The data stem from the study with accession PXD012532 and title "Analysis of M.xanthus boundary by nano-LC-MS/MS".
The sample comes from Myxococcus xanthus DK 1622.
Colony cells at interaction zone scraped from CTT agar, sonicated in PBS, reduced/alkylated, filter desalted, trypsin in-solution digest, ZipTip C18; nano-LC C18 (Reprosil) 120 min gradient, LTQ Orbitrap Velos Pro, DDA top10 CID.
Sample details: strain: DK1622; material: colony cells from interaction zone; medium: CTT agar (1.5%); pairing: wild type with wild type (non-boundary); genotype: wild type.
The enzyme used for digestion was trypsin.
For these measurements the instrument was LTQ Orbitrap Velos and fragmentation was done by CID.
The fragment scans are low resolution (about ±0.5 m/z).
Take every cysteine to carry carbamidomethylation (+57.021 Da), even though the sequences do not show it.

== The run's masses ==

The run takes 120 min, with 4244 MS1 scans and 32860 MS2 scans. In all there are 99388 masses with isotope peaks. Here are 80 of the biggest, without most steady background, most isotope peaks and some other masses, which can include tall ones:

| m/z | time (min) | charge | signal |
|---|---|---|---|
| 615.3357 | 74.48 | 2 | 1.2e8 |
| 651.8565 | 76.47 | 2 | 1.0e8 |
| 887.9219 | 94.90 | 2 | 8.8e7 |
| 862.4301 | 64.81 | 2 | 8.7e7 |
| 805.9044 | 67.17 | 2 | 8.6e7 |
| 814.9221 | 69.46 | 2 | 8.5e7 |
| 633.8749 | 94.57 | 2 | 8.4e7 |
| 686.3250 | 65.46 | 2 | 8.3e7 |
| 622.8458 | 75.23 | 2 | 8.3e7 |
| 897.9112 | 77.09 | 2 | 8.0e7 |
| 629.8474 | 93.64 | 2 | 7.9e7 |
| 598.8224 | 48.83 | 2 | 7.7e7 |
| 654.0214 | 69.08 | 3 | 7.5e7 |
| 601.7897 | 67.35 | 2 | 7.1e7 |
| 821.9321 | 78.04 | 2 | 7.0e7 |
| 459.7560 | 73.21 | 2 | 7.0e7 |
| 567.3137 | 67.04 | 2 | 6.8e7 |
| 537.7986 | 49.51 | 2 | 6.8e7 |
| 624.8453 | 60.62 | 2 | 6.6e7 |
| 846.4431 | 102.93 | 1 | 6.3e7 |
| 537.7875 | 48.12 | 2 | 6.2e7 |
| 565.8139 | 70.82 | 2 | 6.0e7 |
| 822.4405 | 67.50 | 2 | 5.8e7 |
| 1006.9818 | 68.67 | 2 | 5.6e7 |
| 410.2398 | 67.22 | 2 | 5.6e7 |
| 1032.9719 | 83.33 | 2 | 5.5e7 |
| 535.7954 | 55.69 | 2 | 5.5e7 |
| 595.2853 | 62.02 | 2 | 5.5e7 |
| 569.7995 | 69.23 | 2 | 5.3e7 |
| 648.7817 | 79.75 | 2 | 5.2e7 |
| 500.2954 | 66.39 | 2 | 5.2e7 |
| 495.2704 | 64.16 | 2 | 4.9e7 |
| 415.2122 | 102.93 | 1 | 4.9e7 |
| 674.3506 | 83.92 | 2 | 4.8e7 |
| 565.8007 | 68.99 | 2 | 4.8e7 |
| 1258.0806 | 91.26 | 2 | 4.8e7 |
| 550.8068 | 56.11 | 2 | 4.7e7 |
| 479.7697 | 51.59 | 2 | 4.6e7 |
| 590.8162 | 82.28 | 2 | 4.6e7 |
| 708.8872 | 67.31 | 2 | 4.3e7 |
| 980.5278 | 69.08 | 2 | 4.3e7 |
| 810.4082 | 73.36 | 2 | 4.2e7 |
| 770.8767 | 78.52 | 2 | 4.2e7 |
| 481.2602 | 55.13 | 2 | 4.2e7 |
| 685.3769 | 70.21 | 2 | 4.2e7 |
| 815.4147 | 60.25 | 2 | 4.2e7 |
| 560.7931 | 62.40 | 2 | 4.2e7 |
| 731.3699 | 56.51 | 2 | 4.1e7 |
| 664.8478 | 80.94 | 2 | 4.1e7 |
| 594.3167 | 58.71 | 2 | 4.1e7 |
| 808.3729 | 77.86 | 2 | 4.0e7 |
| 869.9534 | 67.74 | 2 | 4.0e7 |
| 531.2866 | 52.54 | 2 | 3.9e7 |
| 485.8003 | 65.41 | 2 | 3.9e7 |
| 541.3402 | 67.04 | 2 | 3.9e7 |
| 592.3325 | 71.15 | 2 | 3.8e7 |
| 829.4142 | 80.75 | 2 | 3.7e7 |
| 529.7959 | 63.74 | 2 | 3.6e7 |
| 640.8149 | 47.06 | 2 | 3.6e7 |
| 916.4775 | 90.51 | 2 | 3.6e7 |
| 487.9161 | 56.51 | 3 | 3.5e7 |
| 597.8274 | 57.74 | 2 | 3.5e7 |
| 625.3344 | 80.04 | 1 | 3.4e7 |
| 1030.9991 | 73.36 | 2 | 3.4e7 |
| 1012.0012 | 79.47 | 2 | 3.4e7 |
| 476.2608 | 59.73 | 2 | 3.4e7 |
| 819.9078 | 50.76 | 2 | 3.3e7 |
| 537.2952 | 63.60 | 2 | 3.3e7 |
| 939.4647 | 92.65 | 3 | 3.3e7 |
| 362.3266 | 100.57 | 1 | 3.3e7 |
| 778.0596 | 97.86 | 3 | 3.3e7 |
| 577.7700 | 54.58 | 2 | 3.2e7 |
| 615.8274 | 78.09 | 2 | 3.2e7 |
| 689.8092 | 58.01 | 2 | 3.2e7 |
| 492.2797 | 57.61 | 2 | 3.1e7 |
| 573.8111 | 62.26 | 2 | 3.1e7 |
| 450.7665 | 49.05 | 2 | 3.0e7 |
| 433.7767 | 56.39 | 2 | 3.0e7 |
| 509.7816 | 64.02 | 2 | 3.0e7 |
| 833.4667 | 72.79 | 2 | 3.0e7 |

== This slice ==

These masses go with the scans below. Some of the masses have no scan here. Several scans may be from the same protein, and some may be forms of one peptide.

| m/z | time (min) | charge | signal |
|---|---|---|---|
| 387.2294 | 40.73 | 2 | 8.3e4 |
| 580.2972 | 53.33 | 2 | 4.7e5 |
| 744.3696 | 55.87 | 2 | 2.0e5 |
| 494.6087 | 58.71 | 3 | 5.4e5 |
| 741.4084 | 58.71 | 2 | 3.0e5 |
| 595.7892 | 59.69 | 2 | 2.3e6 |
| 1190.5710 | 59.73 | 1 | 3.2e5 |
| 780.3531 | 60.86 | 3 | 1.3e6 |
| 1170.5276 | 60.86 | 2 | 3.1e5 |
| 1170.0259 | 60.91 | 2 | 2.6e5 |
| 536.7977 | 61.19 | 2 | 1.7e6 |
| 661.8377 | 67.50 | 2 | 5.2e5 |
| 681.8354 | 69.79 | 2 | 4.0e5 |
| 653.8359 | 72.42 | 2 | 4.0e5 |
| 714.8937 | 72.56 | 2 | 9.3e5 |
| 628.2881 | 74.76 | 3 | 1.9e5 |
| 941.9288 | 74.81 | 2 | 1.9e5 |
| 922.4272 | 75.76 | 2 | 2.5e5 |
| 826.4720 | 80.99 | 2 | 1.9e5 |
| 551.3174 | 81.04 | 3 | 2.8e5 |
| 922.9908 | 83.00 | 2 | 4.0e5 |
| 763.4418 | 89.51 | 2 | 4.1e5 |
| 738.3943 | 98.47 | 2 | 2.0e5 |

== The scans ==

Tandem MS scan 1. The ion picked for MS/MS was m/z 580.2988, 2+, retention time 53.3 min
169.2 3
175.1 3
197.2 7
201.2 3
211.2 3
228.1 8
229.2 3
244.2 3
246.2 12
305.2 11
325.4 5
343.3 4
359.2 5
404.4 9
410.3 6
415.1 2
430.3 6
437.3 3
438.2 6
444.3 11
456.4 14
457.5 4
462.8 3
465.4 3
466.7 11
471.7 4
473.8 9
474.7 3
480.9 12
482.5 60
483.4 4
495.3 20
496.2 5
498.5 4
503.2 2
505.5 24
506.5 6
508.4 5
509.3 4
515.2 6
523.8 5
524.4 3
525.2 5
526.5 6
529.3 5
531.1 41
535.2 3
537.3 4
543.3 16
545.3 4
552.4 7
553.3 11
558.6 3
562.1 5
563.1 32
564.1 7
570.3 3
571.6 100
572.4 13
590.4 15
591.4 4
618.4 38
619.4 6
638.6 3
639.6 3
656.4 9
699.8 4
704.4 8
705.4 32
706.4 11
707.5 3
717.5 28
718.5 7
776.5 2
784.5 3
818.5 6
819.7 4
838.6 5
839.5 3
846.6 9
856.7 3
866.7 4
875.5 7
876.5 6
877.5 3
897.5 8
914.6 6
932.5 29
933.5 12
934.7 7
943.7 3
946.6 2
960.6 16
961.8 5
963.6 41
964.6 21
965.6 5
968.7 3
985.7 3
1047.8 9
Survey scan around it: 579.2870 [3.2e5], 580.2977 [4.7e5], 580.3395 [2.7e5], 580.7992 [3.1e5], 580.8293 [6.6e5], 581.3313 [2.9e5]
Candidate: LNGGLDCAIAR
Confidence: 99%
Source protein: Isocitrate lyase (aceA, Q1CYF7)
Peak assignments: 175.1 (y1+); 211.2 (b2-NH3+); 246.2 (y2+); 359.2 (y3+); 430.3 (y4+); 437.3 (b5-H2O+); 466.7 (y9++); 552.4 (b6-H2O+); 553.3 (b6-NH3+); 570.3 (b6+); 571.6 (parent-H2O++); 590.4 (y5+); 591.4 (y5+ isotope); 705.4 (y6+); 706.4 (y6+ isotope); 818.5 (y7+); 875.5 (y8+); 897.5 (b9-NH3+); 932.5 (y9+); 933.5 (y9+ isotope)

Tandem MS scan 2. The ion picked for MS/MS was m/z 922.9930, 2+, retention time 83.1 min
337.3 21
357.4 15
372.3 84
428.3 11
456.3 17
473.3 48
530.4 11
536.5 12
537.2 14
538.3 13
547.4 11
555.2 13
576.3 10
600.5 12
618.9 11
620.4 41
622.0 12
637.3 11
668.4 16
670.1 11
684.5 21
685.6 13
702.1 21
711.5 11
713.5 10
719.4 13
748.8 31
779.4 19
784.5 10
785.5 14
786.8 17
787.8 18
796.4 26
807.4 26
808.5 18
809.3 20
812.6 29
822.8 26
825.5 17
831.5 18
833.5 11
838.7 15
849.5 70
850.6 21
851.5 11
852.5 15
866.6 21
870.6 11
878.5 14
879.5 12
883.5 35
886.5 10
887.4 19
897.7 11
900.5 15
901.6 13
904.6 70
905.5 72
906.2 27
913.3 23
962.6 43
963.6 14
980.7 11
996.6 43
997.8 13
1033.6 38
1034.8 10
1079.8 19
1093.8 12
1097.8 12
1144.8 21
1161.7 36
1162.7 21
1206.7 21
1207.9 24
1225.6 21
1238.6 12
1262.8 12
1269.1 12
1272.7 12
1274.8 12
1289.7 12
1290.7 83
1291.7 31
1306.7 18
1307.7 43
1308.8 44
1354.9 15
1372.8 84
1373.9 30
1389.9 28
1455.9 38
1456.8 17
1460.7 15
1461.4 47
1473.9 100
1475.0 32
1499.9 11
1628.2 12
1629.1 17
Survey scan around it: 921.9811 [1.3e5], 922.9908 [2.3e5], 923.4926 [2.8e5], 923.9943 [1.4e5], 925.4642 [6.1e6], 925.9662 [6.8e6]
Candidate: VEGVAVEQALTQFTPQK
Confidence: 99%
Source protein: AsmA family protein (MXAN_0182, Q1DFV8)
Peak assignments: 372.3 (y3+); 428.3 (a5+); 456.3 (b5+); 473.3 (y4+); 620.4 (y5+); 684.5 (b7+); 784.5 (a8+); 812.6 (b8+); 831.5 (y7-H2O+); 849.5 (y7+); 850.6 (y7+ isotope); 883.5 (b9+); 962.6 (y8+); 963.6 (y8+ isotope); 996.6 (b10+); 1033.6 (y9+); 1034.8 (y9+ isotope); 1161.7 (y10+); 1162.7 (y10+ isotope); 1225.6 (b12+); 1272.7 (y11-H2O+); 1290.7 (y11+); 1291.7 (y11+ isotope); 1372.8 (b13+); 1373.9 (b13+ isotope); 1389.9 (y12+); 1455.9 (b14-H2O+); 1473.9 (b14+); 1475.0 (b14+ isotope)

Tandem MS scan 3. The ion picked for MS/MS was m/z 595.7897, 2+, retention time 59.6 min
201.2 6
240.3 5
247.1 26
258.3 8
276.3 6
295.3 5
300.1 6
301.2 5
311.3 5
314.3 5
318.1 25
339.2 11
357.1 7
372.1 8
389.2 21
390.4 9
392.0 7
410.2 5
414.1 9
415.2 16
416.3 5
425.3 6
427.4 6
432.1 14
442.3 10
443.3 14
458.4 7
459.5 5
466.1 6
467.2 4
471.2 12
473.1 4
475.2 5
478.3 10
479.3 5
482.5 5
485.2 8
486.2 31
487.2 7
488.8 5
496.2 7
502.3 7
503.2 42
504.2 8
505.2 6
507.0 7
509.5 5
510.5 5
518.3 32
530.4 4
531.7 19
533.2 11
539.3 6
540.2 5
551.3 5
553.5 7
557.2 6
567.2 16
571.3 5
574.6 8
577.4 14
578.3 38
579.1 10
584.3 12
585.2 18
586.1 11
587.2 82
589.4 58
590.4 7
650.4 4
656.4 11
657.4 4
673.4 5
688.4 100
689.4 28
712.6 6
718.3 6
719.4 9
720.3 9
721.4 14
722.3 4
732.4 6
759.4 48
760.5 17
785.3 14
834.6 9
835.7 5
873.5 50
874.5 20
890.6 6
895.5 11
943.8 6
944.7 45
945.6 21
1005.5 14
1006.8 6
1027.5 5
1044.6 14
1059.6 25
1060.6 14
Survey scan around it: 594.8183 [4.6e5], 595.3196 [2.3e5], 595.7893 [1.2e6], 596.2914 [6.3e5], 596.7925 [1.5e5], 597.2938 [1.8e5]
Candidate: MDANAVAELEK
Confidence: 99%
Source protein: Uncharacterized protein (MXAN_0790, Q1DE70)
Peak assignments: 247.1 (b2+); 276.3 (y2+); 300.1 (b3-H2O+); 318.1 (b3+); 389.2 (y3+); 414.1 (b4-H2O+); 415.2 (b4-NH3+); 416.3 (b4-NH3+ isotope); 432.1 (b4+); 475.2 (a5+); 485.2 (b5-H2O+); 486.2 (b5-NH3+); 487.2 (b5-NH3+ isotope); 503.2 (b5+); 504.2 (b5+ isotope); 518.3 (y4+); 571.3 (y5-H2O+); 584.3 (b6-H2O+); 585.2 (b6-NH3+); 587.2 (parent-H2O++); 589.4 (y5+); 590.4 (y5+ isotope); 673.4 (b7+); 688.4 (y6+); 689.4 (y6+ isotope); 759.4 (y7+); 760.5 (y7+ isotope); 785.3 (b8-NH3+); 873.5 (y8+); 874.5 (y8+ isotope); 944.7 (y9+); 945.6 (y9+ isotope); 1027.5 (b10-NH3+); 1044.6 (b10+); 1059.6 (y10+); 1060.6 (y10+ isotope)

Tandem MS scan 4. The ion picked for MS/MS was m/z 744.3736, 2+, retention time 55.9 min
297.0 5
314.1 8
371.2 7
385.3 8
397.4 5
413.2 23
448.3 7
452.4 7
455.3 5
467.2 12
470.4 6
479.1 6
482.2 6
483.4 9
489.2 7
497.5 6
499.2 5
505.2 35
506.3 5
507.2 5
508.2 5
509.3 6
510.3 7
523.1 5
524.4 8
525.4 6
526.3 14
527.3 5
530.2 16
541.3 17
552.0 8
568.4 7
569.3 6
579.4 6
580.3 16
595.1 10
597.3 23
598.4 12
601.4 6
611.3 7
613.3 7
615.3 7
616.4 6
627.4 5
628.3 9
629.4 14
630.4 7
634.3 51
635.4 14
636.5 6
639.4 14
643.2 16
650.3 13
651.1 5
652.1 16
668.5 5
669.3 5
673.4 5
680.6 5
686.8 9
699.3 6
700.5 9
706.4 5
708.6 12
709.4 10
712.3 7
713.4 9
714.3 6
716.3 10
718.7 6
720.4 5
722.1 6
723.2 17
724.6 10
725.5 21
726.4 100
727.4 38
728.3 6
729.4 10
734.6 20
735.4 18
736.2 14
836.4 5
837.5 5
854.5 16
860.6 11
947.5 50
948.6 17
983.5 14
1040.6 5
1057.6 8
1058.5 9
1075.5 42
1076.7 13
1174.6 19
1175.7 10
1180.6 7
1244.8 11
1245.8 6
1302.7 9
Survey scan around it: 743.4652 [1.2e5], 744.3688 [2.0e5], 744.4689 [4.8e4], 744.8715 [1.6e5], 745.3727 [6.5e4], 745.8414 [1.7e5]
Candidate: GQQVQSIIEGGEDK
Confidence: 99%
Source protein: AsmA family protein (MXAN_0182, Q1DFV8)
Peak assignments: 314.1 (b3+); 413.2 (b4+); 448.3 (y4+); 505.2 (y5+); 506.3 (y5+ isotope); 524.4 (b5-NH3+); 541.3 (b5+); 611.3 (b6-NH3+); 628.3 (b6+); 634.3 (y6+); 635.4 (y6+ isotope); 652.1 (y12++); 713.4 (a7+); 729.4 (y7-H2O+); 836.4 (b8-H2O+); 854.5 (b8+); 860.6 (y8+); 947.5 (y9+); 948.6 (y9+ isotope); 983.5 (b9+); 1040.6 (b10+); 1057.6 (y10-H2O+); 1058.5 (y10-NH3+); 1075.5 (y10+); 1174.6 (y11+); 1175.7 (y11+ isotope); 1302.7 (y12+)

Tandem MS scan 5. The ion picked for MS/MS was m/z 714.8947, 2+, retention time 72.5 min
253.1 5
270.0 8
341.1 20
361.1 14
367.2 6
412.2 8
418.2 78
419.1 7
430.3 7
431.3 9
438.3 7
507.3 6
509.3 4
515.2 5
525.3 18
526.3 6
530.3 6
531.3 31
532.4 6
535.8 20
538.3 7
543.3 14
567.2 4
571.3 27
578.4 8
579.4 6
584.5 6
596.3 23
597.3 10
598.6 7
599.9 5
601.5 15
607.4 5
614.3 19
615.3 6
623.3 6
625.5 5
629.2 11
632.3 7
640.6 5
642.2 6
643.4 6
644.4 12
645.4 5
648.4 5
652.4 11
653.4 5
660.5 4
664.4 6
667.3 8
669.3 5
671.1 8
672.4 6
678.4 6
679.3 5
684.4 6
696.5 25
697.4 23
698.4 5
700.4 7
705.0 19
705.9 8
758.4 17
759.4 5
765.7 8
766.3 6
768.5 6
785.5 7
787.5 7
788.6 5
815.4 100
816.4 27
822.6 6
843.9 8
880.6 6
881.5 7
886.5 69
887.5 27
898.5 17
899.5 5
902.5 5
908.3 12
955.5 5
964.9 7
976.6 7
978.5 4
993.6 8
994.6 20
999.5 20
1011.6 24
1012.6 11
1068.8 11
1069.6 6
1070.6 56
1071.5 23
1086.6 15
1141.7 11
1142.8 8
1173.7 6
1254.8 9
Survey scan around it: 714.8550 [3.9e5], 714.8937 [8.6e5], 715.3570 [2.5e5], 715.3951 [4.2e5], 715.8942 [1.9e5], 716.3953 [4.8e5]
Candidate: LAASSLAGNLIGGER
Confidence: 99%
Source protein: AsmA family protein (MXAN_0182, Q1DFV8)
Peak assignments: 361.1 (y3+); 412.2 (b5-H2O+); 418.2 (y4+); 419.1 (y4+ isotope); 430.3 (b5+); 515.2 (a6+); 525.3 (b6-H2O+); 531.3 (y5+); 532.4 (y5+ isotope); 543.3 (b6+); 596.3 (b7-H2O+); 597.3 (b7-H2O+ isotope); 614.3 (b7+); 615.3 (b7+ isotope); 643.4 (a8+); 644.4 (y6+); 645.4 (y6+ isotope); 758.4 (y7+); 759.4 (y7+ isotope); 785.5 (b9+); 815.4 (y8+); 816.4 (y8+ isotope); 881.5 (b10-NH3+); 886.5 (y9+); 887.5 (y9+ isotope); 898.5 (b10+); 899.5 (b10+ isotope); 993.6 (b11-H2O+); 994.6 (b11-NH3+); 999.5 (y10+); 1011.6 (b11+); 1012.6 (b11+ isotope); 1086.6 (y11+); 1173.7 (y12+)

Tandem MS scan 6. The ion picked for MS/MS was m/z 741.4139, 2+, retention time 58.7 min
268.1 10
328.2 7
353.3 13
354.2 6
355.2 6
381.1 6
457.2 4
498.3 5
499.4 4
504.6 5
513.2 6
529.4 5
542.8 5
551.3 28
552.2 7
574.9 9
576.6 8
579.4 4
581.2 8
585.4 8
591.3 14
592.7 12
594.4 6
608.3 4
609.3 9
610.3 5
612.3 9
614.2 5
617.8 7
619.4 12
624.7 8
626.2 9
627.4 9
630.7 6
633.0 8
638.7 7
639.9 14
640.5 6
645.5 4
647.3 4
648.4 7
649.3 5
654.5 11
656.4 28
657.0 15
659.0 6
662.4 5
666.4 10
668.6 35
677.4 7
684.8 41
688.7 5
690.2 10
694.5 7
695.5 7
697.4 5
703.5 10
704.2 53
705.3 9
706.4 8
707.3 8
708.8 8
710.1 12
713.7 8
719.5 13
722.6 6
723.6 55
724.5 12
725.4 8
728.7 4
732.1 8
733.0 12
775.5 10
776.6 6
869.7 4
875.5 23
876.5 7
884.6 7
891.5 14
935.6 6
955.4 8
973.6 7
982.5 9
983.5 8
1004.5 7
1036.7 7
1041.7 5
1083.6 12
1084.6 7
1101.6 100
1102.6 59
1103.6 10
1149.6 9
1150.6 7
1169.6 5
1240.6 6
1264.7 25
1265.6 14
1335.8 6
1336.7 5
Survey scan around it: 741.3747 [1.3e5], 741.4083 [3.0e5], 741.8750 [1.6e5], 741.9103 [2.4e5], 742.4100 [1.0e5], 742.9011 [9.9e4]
Candidate: LGPLPEQRPFEAK
Confidence: 99%
Source protein: AsmA family protein (MXAN_0182, Q1DFV8)
Peak assignments: 268.1 (b3+); 353.3 (a4+); 551.3 (y9++); 591.3 (y5+); 633.0 (b11++); 656.4 (y11++); 668.6 (b12++); 684.8 (y12++); 875.5 (y7+); 876.5 (y7+ isotope); 891.5 (b8+); 1004.5 (y8+); 1083.6 (y9-H2O+); 1101.6 (y9+); 1102.6 (y9+ isotope); 1264.7 (b11+); 1265.6 (b11+ isotope); 1335.8 (b12+); 1336.7 (b12+ isotope)

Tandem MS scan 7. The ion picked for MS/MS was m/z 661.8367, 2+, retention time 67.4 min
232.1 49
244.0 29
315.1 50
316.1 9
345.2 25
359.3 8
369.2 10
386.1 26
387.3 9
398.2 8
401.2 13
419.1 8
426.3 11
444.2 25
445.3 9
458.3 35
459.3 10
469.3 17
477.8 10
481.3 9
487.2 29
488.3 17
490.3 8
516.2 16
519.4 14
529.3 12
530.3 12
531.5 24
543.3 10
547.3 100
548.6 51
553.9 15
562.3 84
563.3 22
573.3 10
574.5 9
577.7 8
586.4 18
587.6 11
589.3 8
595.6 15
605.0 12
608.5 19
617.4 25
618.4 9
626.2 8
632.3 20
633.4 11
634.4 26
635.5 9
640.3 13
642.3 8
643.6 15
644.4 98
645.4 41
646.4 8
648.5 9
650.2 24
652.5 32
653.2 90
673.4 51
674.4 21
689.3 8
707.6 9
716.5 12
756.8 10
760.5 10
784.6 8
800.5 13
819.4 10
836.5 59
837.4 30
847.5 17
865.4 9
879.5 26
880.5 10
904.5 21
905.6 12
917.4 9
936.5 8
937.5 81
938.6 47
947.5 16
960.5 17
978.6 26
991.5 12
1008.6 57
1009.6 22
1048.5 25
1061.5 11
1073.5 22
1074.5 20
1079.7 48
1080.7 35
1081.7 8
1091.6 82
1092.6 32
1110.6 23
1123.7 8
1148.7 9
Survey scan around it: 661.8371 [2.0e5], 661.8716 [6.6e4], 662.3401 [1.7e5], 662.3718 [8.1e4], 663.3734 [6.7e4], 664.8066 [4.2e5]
Candidate: DQAATYSQLLGR
Confidence: 99%
Source protein: AsmA family protein (MXAN_0182, Q1DFV8)
Peak assignments: 232.1 (y2+); 244.0 (b2+); 315.1 (b3+); 345.2 (y3+); 369.2 (b4-NH3+); 386.1 (b4+); 387.3 (b4+ isotope); 458.3 (y4+); 459.3 (y4+ isotope); 469.3 (b5-H2O+ or y8++); 487.2 (b5+); 586.4 (y5+); 632.3 (b6-H2O+); 633.4 (b6-H2O+ isotope); 650.2 (b6+); 653.2 (parent-H2O++); 673.4 (y6+); 674.4 (y6+ isotope); 836.5 (y7+); 837.4 (y7+ isotope); 865.4 (b8+); 937.5 (y8+); 938.6 (y8+ isotope); 960.5 (b9-H2O+); 1008.6 (y9+); 1009.6 (y9+ isotope); 1073.5 (b10-H2O+); 1079.7 (y10+); 1080.7 (y10+ isotope); 1091.6 (b10+); 1092.6 (b10+ isotope)

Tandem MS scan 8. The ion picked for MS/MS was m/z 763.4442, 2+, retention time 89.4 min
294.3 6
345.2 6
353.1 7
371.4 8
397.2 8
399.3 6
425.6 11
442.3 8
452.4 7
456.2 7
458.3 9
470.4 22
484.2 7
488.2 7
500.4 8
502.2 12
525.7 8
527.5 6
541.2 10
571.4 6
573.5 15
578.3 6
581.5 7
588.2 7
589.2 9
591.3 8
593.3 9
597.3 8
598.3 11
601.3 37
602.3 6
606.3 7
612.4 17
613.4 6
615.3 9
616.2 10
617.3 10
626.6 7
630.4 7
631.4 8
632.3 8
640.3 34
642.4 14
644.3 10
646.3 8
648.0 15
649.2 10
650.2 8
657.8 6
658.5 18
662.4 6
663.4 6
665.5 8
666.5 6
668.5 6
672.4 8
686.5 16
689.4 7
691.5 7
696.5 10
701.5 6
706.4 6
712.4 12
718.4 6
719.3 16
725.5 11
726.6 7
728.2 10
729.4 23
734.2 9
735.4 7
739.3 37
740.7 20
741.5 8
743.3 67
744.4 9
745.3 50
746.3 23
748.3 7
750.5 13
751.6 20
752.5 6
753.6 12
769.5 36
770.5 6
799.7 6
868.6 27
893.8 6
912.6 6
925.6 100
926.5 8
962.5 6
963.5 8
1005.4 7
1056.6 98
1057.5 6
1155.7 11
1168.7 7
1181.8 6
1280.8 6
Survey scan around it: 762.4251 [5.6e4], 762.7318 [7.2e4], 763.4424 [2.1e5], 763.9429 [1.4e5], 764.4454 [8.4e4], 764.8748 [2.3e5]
Candidate: LAADVMGVPTLLVAR
Confidence: 99%
Source protein: Isocitrate lyase (aceA, Q1CYF7)
Peak assignments: 345.2 (y3+); 353.1 (b4-H2O+); 442.3 (a5+); 458.3 (y4+); 470.4 (b5+); 571.4 (y5+); 578.3 (y11++); 601.3 (b6+); 602.3 (b6+ isotope); 640.3 (b7-H2O+); 672.4 (y6+); 729.4 (a8+); 739.3 (b8-H2O+); 769.5 (y7+); 770.5 (y7+ isotope); 868.6 (y8+); 925.6 (y9+); 926.5 (y9+ isotope); 1056.6 (y10+); 1057.5 (y10+ isotope); 1155.7 (y11+); 1181.8 (b12+); 1280.8 (b13+)

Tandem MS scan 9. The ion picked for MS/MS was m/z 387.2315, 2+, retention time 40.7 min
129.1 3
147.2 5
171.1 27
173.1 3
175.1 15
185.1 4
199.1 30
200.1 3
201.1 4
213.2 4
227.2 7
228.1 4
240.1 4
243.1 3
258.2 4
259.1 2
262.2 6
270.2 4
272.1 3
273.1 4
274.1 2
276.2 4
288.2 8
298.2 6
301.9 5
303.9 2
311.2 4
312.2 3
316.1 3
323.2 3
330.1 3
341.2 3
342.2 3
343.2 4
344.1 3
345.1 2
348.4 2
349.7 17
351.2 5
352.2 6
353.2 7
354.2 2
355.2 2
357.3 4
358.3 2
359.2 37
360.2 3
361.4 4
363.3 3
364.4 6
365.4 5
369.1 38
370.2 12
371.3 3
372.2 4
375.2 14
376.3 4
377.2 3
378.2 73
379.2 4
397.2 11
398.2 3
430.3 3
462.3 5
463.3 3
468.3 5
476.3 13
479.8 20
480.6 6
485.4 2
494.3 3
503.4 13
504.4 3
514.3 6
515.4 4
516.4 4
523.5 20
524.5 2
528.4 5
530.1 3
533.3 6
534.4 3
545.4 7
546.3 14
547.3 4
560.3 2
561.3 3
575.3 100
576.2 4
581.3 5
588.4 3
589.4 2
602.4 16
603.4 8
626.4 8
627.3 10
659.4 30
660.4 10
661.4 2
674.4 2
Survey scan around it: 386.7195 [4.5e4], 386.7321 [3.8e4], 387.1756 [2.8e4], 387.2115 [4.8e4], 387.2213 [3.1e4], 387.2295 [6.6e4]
Candidate: none found

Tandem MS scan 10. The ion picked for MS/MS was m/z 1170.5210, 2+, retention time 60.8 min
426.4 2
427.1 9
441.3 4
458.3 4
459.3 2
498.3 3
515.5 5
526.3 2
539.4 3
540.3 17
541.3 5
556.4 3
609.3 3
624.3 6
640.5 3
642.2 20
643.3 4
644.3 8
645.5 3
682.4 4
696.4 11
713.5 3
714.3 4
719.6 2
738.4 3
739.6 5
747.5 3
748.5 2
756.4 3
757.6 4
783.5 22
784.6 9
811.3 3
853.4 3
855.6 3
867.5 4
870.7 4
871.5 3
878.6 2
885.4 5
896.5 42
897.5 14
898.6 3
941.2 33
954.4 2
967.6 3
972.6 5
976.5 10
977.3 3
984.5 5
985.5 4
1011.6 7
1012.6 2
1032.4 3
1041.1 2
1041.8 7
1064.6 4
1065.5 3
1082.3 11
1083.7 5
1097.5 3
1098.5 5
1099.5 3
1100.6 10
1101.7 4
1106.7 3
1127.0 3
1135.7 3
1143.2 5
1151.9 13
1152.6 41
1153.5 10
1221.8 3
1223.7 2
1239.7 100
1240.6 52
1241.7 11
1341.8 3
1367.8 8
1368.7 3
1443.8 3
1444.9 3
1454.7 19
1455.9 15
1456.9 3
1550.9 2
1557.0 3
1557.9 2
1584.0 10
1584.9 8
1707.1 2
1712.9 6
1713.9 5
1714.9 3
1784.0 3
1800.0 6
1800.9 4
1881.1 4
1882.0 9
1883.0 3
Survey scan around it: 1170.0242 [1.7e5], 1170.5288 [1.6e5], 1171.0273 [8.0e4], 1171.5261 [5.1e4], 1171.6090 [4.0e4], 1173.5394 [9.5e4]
Candidate: EEEAPAEESQPMDLSGVHVER picked at isotope +1
Confidence: 99%
Source protein: AsmA family protein (MXAN_0182, Q1DFV8)
Peak assignments: 441.3 (b4-H2O+); 459.3 (b4+); 540.3 (y4+); 541.3 (y4+ isotope); 556.4 (b5+); 609.3 (b6-H2O+); 696.4 (y6+); 738.4 (b7-H2O+); 756.4 (b7+); 783.5 (y7+); 784.6 (y7+ isotope); 867.5 (b8-H2O+); 878.6 (y8-H2O+); 885.4 (b8+); 896.5 (y8+); 897.5 (y8+ isotope); 941.2 (y17++); 954.4 (b9-H2O+); 972.6 (b9+); 976.5 (y18++); 1011.6 (y9+); 1012.6 (y9+ isotope); 1041.1 (y19++); 1100.6 (b10+); 1101.7 (b10+ isotope); 1239.7 (y11+); 1240.6 (y11+ isotope); 1367.8 (y12+); 1368.7 (y12+ isotope); 1454.7 (y13+); 1455.9 (y13+ isotope); 1584.0 (y14+); 1584.9 (y14+ isotope); 1712.9 (y15+); 1713.9 (y15+ isotope); 1784.0 (y16+); 1881.1 (y17+)

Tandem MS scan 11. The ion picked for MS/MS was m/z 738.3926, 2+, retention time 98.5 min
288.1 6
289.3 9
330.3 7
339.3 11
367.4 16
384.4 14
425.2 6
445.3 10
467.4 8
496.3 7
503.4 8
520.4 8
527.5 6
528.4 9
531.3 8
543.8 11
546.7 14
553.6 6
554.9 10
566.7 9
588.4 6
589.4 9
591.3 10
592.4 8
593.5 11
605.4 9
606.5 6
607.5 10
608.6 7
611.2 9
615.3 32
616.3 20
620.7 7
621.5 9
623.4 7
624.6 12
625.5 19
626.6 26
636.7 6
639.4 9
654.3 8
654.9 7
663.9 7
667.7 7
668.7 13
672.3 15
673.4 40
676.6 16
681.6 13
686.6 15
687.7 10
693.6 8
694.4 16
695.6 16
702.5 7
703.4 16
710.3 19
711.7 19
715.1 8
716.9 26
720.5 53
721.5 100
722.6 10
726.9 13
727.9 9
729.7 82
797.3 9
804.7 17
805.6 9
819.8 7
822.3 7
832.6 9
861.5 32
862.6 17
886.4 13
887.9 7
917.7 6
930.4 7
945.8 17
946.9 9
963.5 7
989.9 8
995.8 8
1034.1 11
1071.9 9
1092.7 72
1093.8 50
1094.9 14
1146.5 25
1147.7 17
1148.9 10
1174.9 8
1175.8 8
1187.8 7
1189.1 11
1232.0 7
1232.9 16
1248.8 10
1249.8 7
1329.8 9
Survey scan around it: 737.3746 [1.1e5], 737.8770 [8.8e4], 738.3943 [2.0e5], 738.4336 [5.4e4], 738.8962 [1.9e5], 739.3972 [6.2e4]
Candidate: unassigned

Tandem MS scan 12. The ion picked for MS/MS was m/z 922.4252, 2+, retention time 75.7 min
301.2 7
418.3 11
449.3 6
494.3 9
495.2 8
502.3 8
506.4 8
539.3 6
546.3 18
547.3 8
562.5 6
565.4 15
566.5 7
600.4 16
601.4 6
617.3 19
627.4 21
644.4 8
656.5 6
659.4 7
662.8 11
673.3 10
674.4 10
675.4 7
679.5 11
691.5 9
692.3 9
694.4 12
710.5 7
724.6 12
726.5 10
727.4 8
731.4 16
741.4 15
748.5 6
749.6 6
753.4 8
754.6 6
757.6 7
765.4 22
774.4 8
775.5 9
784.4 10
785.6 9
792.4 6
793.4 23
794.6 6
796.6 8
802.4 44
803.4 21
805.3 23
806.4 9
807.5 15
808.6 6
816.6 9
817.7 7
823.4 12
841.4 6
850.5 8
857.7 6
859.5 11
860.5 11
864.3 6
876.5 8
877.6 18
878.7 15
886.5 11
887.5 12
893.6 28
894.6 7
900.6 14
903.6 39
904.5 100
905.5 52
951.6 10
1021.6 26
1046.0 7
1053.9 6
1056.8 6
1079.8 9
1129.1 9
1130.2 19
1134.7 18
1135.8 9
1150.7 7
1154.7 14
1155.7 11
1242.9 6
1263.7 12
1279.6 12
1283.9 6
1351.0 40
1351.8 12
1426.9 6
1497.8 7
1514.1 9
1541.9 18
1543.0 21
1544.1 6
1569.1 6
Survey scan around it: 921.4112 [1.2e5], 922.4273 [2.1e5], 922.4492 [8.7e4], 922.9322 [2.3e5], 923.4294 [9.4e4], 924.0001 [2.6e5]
Candidate: GMAAYSELQQAEFAAEK
Confidence: 99%
Source protein: Isocitrate lyase (aceA, Q1CYF7)
Peak assignments: 418.3 (y4+); 494.3 (b5+); 502.3 (y9-H2O++); 565.4 (y5+); 566.5 (y5+ isotope); 694.4 (y6+); 710.5 (b7+); 757.6 (y13++); 765.4 (y7+); 823.4 (b8+); 876.5 (y8-NH3+); 893.6 (y8+); 894.6 (y8+ isotope); 951.6 (b9+); 1021.6 (y9+); 1134.7 (y10+); 1135.8 (y10+ isotope); 1150.7 (b11+); 1263.7 (y11+); 1279.6 (b12+); 1351.0 (y12+); 1351.8 (y12+ isotope); 1426.9 (b13+); 1497.8 (b14+)

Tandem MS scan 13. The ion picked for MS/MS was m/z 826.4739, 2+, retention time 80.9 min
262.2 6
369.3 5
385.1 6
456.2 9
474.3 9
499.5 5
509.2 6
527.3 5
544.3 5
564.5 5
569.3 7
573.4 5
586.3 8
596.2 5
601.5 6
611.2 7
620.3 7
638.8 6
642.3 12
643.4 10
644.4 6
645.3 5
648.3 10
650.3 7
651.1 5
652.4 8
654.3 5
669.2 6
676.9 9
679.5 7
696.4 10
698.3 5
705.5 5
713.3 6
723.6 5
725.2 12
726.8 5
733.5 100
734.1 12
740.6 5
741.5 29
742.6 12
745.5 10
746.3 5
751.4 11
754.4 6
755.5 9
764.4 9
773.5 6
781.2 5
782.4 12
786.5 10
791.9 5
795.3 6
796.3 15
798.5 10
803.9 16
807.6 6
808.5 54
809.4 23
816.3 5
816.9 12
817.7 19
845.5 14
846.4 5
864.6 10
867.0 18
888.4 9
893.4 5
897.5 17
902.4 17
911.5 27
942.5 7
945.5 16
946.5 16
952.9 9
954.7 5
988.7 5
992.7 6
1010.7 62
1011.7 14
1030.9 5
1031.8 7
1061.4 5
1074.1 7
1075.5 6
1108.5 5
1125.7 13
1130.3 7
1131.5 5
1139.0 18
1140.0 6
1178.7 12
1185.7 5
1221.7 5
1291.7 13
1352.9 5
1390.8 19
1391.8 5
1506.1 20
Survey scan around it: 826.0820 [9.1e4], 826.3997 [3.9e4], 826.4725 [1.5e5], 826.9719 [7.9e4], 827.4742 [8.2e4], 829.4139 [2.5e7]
Candidate: ADLGGIDLRPGLLVDK
Confidence: 99%
Source protein: AsmA family protein (MXAN_0182, Q1DFV8)
Peak assignments: 262.2 (y2+); 474.3 (y4+); 509.2 (b6-H2O+); 527.3 (b6+); 569.3 (y5-H2O+); 642.3 (b7+); 644.4 (y6+); 648.3 (y12++); 676.9 (y13++); 723.6 (y7-H2O+); 733.5 (y14++); 741.5 (y7+); 742.6 (y7+ isotope); 755.5 (b8+); 817.7 (parent-H2O++); 897.5 (y8+); 911.5 (b9+); 992.7 (y9-H2O+); 1010.7 (y9+); 1011.7 (y9+ isotope); 1125.7 (y10+); 1178.7 (b12+); 1221.7 (y11-NH3+); 1291.7 (b13+); 1352.9 (y13+); 1390.8 (b14+); 1391.8 (b14+ isotope)

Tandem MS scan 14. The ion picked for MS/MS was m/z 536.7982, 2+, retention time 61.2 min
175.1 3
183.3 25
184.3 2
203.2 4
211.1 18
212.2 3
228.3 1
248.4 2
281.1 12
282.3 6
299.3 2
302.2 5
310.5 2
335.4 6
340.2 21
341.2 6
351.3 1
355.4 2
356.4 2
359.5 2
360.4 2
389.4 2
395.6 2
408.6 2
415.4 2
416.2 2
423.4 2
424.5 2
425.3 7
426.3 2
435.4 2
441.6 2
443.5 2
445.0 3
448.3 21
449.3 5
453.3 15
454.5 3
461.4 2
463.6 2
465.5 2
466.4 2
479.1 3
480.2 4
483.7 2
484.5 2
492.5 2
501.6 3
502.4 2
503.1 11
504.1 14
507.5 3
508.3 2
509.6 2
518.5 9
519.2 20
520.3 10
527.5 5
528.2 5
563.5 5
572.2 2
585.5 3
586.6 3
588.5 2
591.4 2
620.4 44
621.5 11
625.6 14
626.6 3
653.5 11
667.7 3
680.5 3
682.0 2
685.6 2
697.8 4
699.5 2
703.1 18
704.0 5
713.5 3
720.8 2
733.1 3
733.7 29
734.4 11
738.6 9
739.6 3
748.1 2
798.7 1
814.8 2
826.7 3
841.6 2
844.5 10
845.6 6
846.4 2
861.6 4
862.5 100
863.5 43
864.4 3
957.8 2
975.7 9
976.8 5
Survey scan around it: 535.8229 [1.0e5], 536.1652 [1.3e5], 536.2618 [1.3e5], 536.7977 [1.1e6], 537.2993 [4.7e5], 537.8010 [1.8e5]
Candidate: PIEIGDISTK
Confidence: 99%
Source protein: AsmA family protein (MXAN_0182, Q1DFV8)
Peak assignments: 183.3 (a2+); 211.1 (b2+); 340.2 (b3+); 425.3 (a4+); 448.3 (y4+); 449.3 (y4+ isotope); 453.3 (b4+); 454.5 (b4+ isotope); 563.5 (y5+); 620.4 (y6+); 621.5 (y6+ isotope); 844.5 (y8-H2O+); 845.6 (y8-H2O+ isotope); 862.5 (y8+); 863.5 (y8+ isotope); 975.7 (y9+); 976.8 (y9+ isotope)

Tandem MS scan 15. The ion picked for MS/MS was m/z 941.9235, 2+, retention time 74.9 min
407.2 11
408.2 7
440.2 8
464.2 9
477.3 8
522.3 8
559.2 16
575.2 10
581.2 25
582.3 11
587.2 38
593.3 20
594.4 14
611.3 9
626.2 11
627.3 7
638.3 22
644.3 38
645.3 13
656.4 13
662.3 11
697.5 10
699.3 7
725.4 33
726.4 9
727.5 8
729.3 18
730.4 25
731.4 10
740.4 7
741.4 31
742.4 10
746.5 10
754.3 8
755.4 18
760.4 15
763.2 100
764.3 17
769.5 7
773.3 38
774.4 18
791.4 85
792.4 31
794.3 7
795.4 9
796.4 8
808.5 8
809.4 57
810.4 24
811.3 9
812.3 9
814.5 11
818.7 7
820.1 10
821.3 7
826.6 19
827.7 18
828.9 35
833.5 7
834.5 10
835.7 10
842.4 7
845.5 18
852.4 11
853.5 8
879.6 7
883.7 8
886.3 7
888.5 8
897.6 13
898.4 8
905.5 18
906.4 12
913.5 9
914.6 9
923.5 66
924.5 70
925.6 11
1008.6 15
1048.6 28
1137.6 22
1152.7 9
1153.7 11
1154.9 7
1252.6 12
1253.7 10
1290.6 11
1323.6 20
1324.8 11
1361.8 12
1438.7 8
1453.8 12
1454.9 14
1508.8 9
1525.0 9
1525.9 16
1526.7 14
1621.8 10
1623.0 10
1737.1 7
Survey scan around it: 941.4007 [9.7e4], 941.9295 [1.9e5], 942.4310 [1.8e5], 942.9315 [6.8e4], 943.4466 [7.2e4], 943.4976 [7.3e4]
Candidate: LLMSDADEYDHAFIDK
Confidence: 99%
Source protein: Isocitrate lyase (aceA, Q1CYF7)
Peak assignments: 522.3 (y4+); 593.3 (y5+); 662.3 (y11++); 730.4 (y6+); 731.4 (y6+ isotope); 746.5 (b7+); 754.3 (y13-H2O++); 763.2 (y13++); 828.9 (y14++); 845.5 (y7+); 1008.6 (y8+); 1137.6 (y9+); 1252.6 (y10+); 1253.7 (y10+ isotope); 1290.6 (b11+); 1323.6 (y11+); 1438.7 (y12+); 1621.8 (b14+); 1623.0 (b14+ isotope)

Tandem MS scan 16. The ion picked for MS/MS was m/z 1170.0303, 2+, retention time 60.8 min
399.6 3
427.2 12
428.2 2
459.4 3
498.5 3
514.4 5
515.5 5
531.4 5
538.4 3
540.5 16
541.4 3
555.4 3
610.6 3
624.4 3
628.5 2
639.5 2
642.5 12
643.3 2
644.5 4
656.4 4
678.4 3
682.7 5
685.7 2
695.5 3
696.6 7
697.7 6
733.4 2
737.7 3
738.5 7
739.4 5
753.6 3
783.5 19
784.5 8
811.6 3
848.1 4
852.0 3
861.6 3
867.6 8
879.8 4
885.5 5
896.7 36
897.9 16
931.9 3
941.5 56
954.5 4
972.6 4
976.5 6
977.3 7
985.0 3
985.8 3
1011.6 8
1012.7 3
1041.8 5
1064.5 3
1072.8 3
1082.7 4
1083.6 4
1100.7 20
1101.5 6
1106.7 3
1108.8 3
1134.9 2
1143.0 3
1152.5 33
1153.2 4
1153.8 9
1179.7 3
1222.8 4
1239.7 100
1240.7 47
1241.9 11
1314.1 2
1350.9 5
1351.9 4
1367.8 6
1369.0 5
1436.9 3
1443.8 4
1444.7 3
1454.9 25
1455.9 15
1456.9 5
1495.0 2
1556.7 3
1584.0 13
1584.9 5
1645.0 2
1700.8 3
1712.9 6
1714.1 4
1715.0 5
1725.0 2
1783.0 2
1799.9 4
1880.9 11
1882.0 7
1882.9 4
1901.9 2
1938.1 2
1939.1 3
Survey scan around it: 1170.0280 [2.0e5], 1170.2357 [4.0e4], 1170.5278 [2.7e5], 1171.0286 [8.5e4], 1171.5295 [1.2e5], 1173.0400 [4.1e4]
Candidate: EEEAPAEESQPMDLSGVHVER
Confidence: 99%
Source protein: AsmA family protein (MXAN_0182, Q1DFV8)
Peak assignments: 459.4 (b4+); 538.4 (b5-H2O+); 540.5 (y4+); 541.4 (y4+ isotope); 639.5 (y5+); 678.4 (y6-H2O+); 696.6 (y6+); 738.5 (b7-H2O+); 783.5 (y7+); 784.5 (y7+ isotope); 867.6 (b8-H2O+); 885.5 (b8+); 896.7 (y8+); 897.9 (y8+ isotope); 954.5 (b9-H2O+); 972.6 (b9+); 1011.6 (y9+); 1012.7 (y9+ isotope); 1082.7 (b10-H2O+); 1083.6 (b10-NH3+); 1100.7 (b10+); 1101.5 (b10+ isotope); 1179.7 (b11-H2O+); 1239.7 (y11+); 1240.7 (y11+ isotope); 1367.8 (y12+); 1369.0 (y12+ isotope); 1436.9 (y13-H2O+); 1443.8 (b13+); 1444.7 (b13+ isotope); 1454.9 (y13+); 1455.9 (y13+ isotope); 1556.7 (b14+); 1584.0 (y14+); 1584.9 (y14+ isotope); 1700.8 (b16+); 1712.9 (y15+); 1783.0 (b17-NH3+); 1799.9 (b17+); 1880.9 (y17+); 1882.0 (y17+ isotope)

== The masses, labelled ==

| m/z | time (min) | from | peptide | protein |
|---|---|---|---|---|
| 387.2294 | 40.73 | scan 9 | not assigned | - |
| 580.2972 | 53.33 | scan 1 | LNGGLDCAIAR | aceA |
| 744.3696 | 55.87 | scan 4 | GQQVQSIIEGGEDK | AsmA family protein (Q1DFV8) |
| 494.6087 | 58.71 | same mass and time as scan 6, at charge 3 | LGPLPEQRPFEAK | AsmA family protein (Q1DFV8) |
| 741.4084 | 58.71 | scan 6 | LGPLPEQRPFEAK | AsmA family protein (Q1DFV8) |
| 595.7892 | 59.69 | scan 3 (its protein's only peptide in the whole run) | MDANAVAELEK | Uncharacterized protein (Q1DE70) (rests on one peptide) |
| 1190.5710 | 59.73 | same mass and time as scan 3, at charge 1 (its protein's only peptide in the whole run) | MDANAVAELEK | Uncharacterized protein (Q1DE70) (rests on one peptide) |
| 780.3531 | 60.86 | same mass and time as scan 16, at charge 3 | EEEAPAEESQPMDLSGVHVER | AsmA family protein (Q1DFV8) |
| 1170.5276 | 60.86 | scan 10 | EEEAPAEESQPMDLSGVHVER picked at isotope +1 | AsmA family protein (Q1DFV8) |
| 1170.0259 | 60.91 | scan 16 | EEEAPAEESQPMDLSGVHVER | AsmA family protein (Q1DFV8) |
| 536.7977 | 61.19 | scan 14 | PIEIGDISTK | AsmA family protein (Q1DFV8) |
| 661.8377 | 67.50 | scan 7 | DQAATYSQLLGR | AsmA family protein (Q1DFV8) |
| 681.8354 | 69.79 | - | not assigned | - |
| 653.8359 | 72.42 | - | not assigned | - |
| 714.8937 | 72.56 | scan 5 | LAASSLAGNLIGGER | AsmA family protein (Q1DFV8) |
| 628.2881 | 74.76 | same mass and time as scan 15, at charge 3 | LLMSDADEYDHAFIDK | aceA |
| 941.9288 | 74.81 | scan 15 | LLMSDADEYDHAFIDK | aceA |
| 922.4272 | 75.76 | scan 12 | GMAAYSELQQAEFAAEK | aceA |
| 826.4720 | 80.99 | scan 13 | ADLGGIDLRPGLLVDK | AsmA family protein (Q1DFV8) |
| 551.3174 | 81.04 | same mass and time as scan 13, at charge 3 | ADLGGIDLRPGLLVDK | AsmA family protein (Q1DFV8) |
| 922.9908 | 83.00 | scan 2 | VEGVAVEQALTQFTPQK | AsmA family protein (Q1DFV8) |
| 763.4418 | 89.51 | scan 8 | LAADVMGVPTLLVAR | aceA |
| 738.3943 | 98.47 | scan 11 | not assigned | - |

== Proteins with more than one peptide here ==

- Scans 1, 8, 12 and 15: 4 peptides of Isocitrate lyase (aceA, Q1CYF7). These scans cover residues 212-226, 234-249, 261-271 and 369-385 of its 428 residues.
- Scans 2, 4, 5, 6, 7, 10, 13, 14 and 16: 8 peptides of AsmA family protein (MXAN_0182, Q1DFV8). These scans cover residues 44-65, 150-170, 456-471, 626-638, 641-657 and 827-855 of its 900 residues.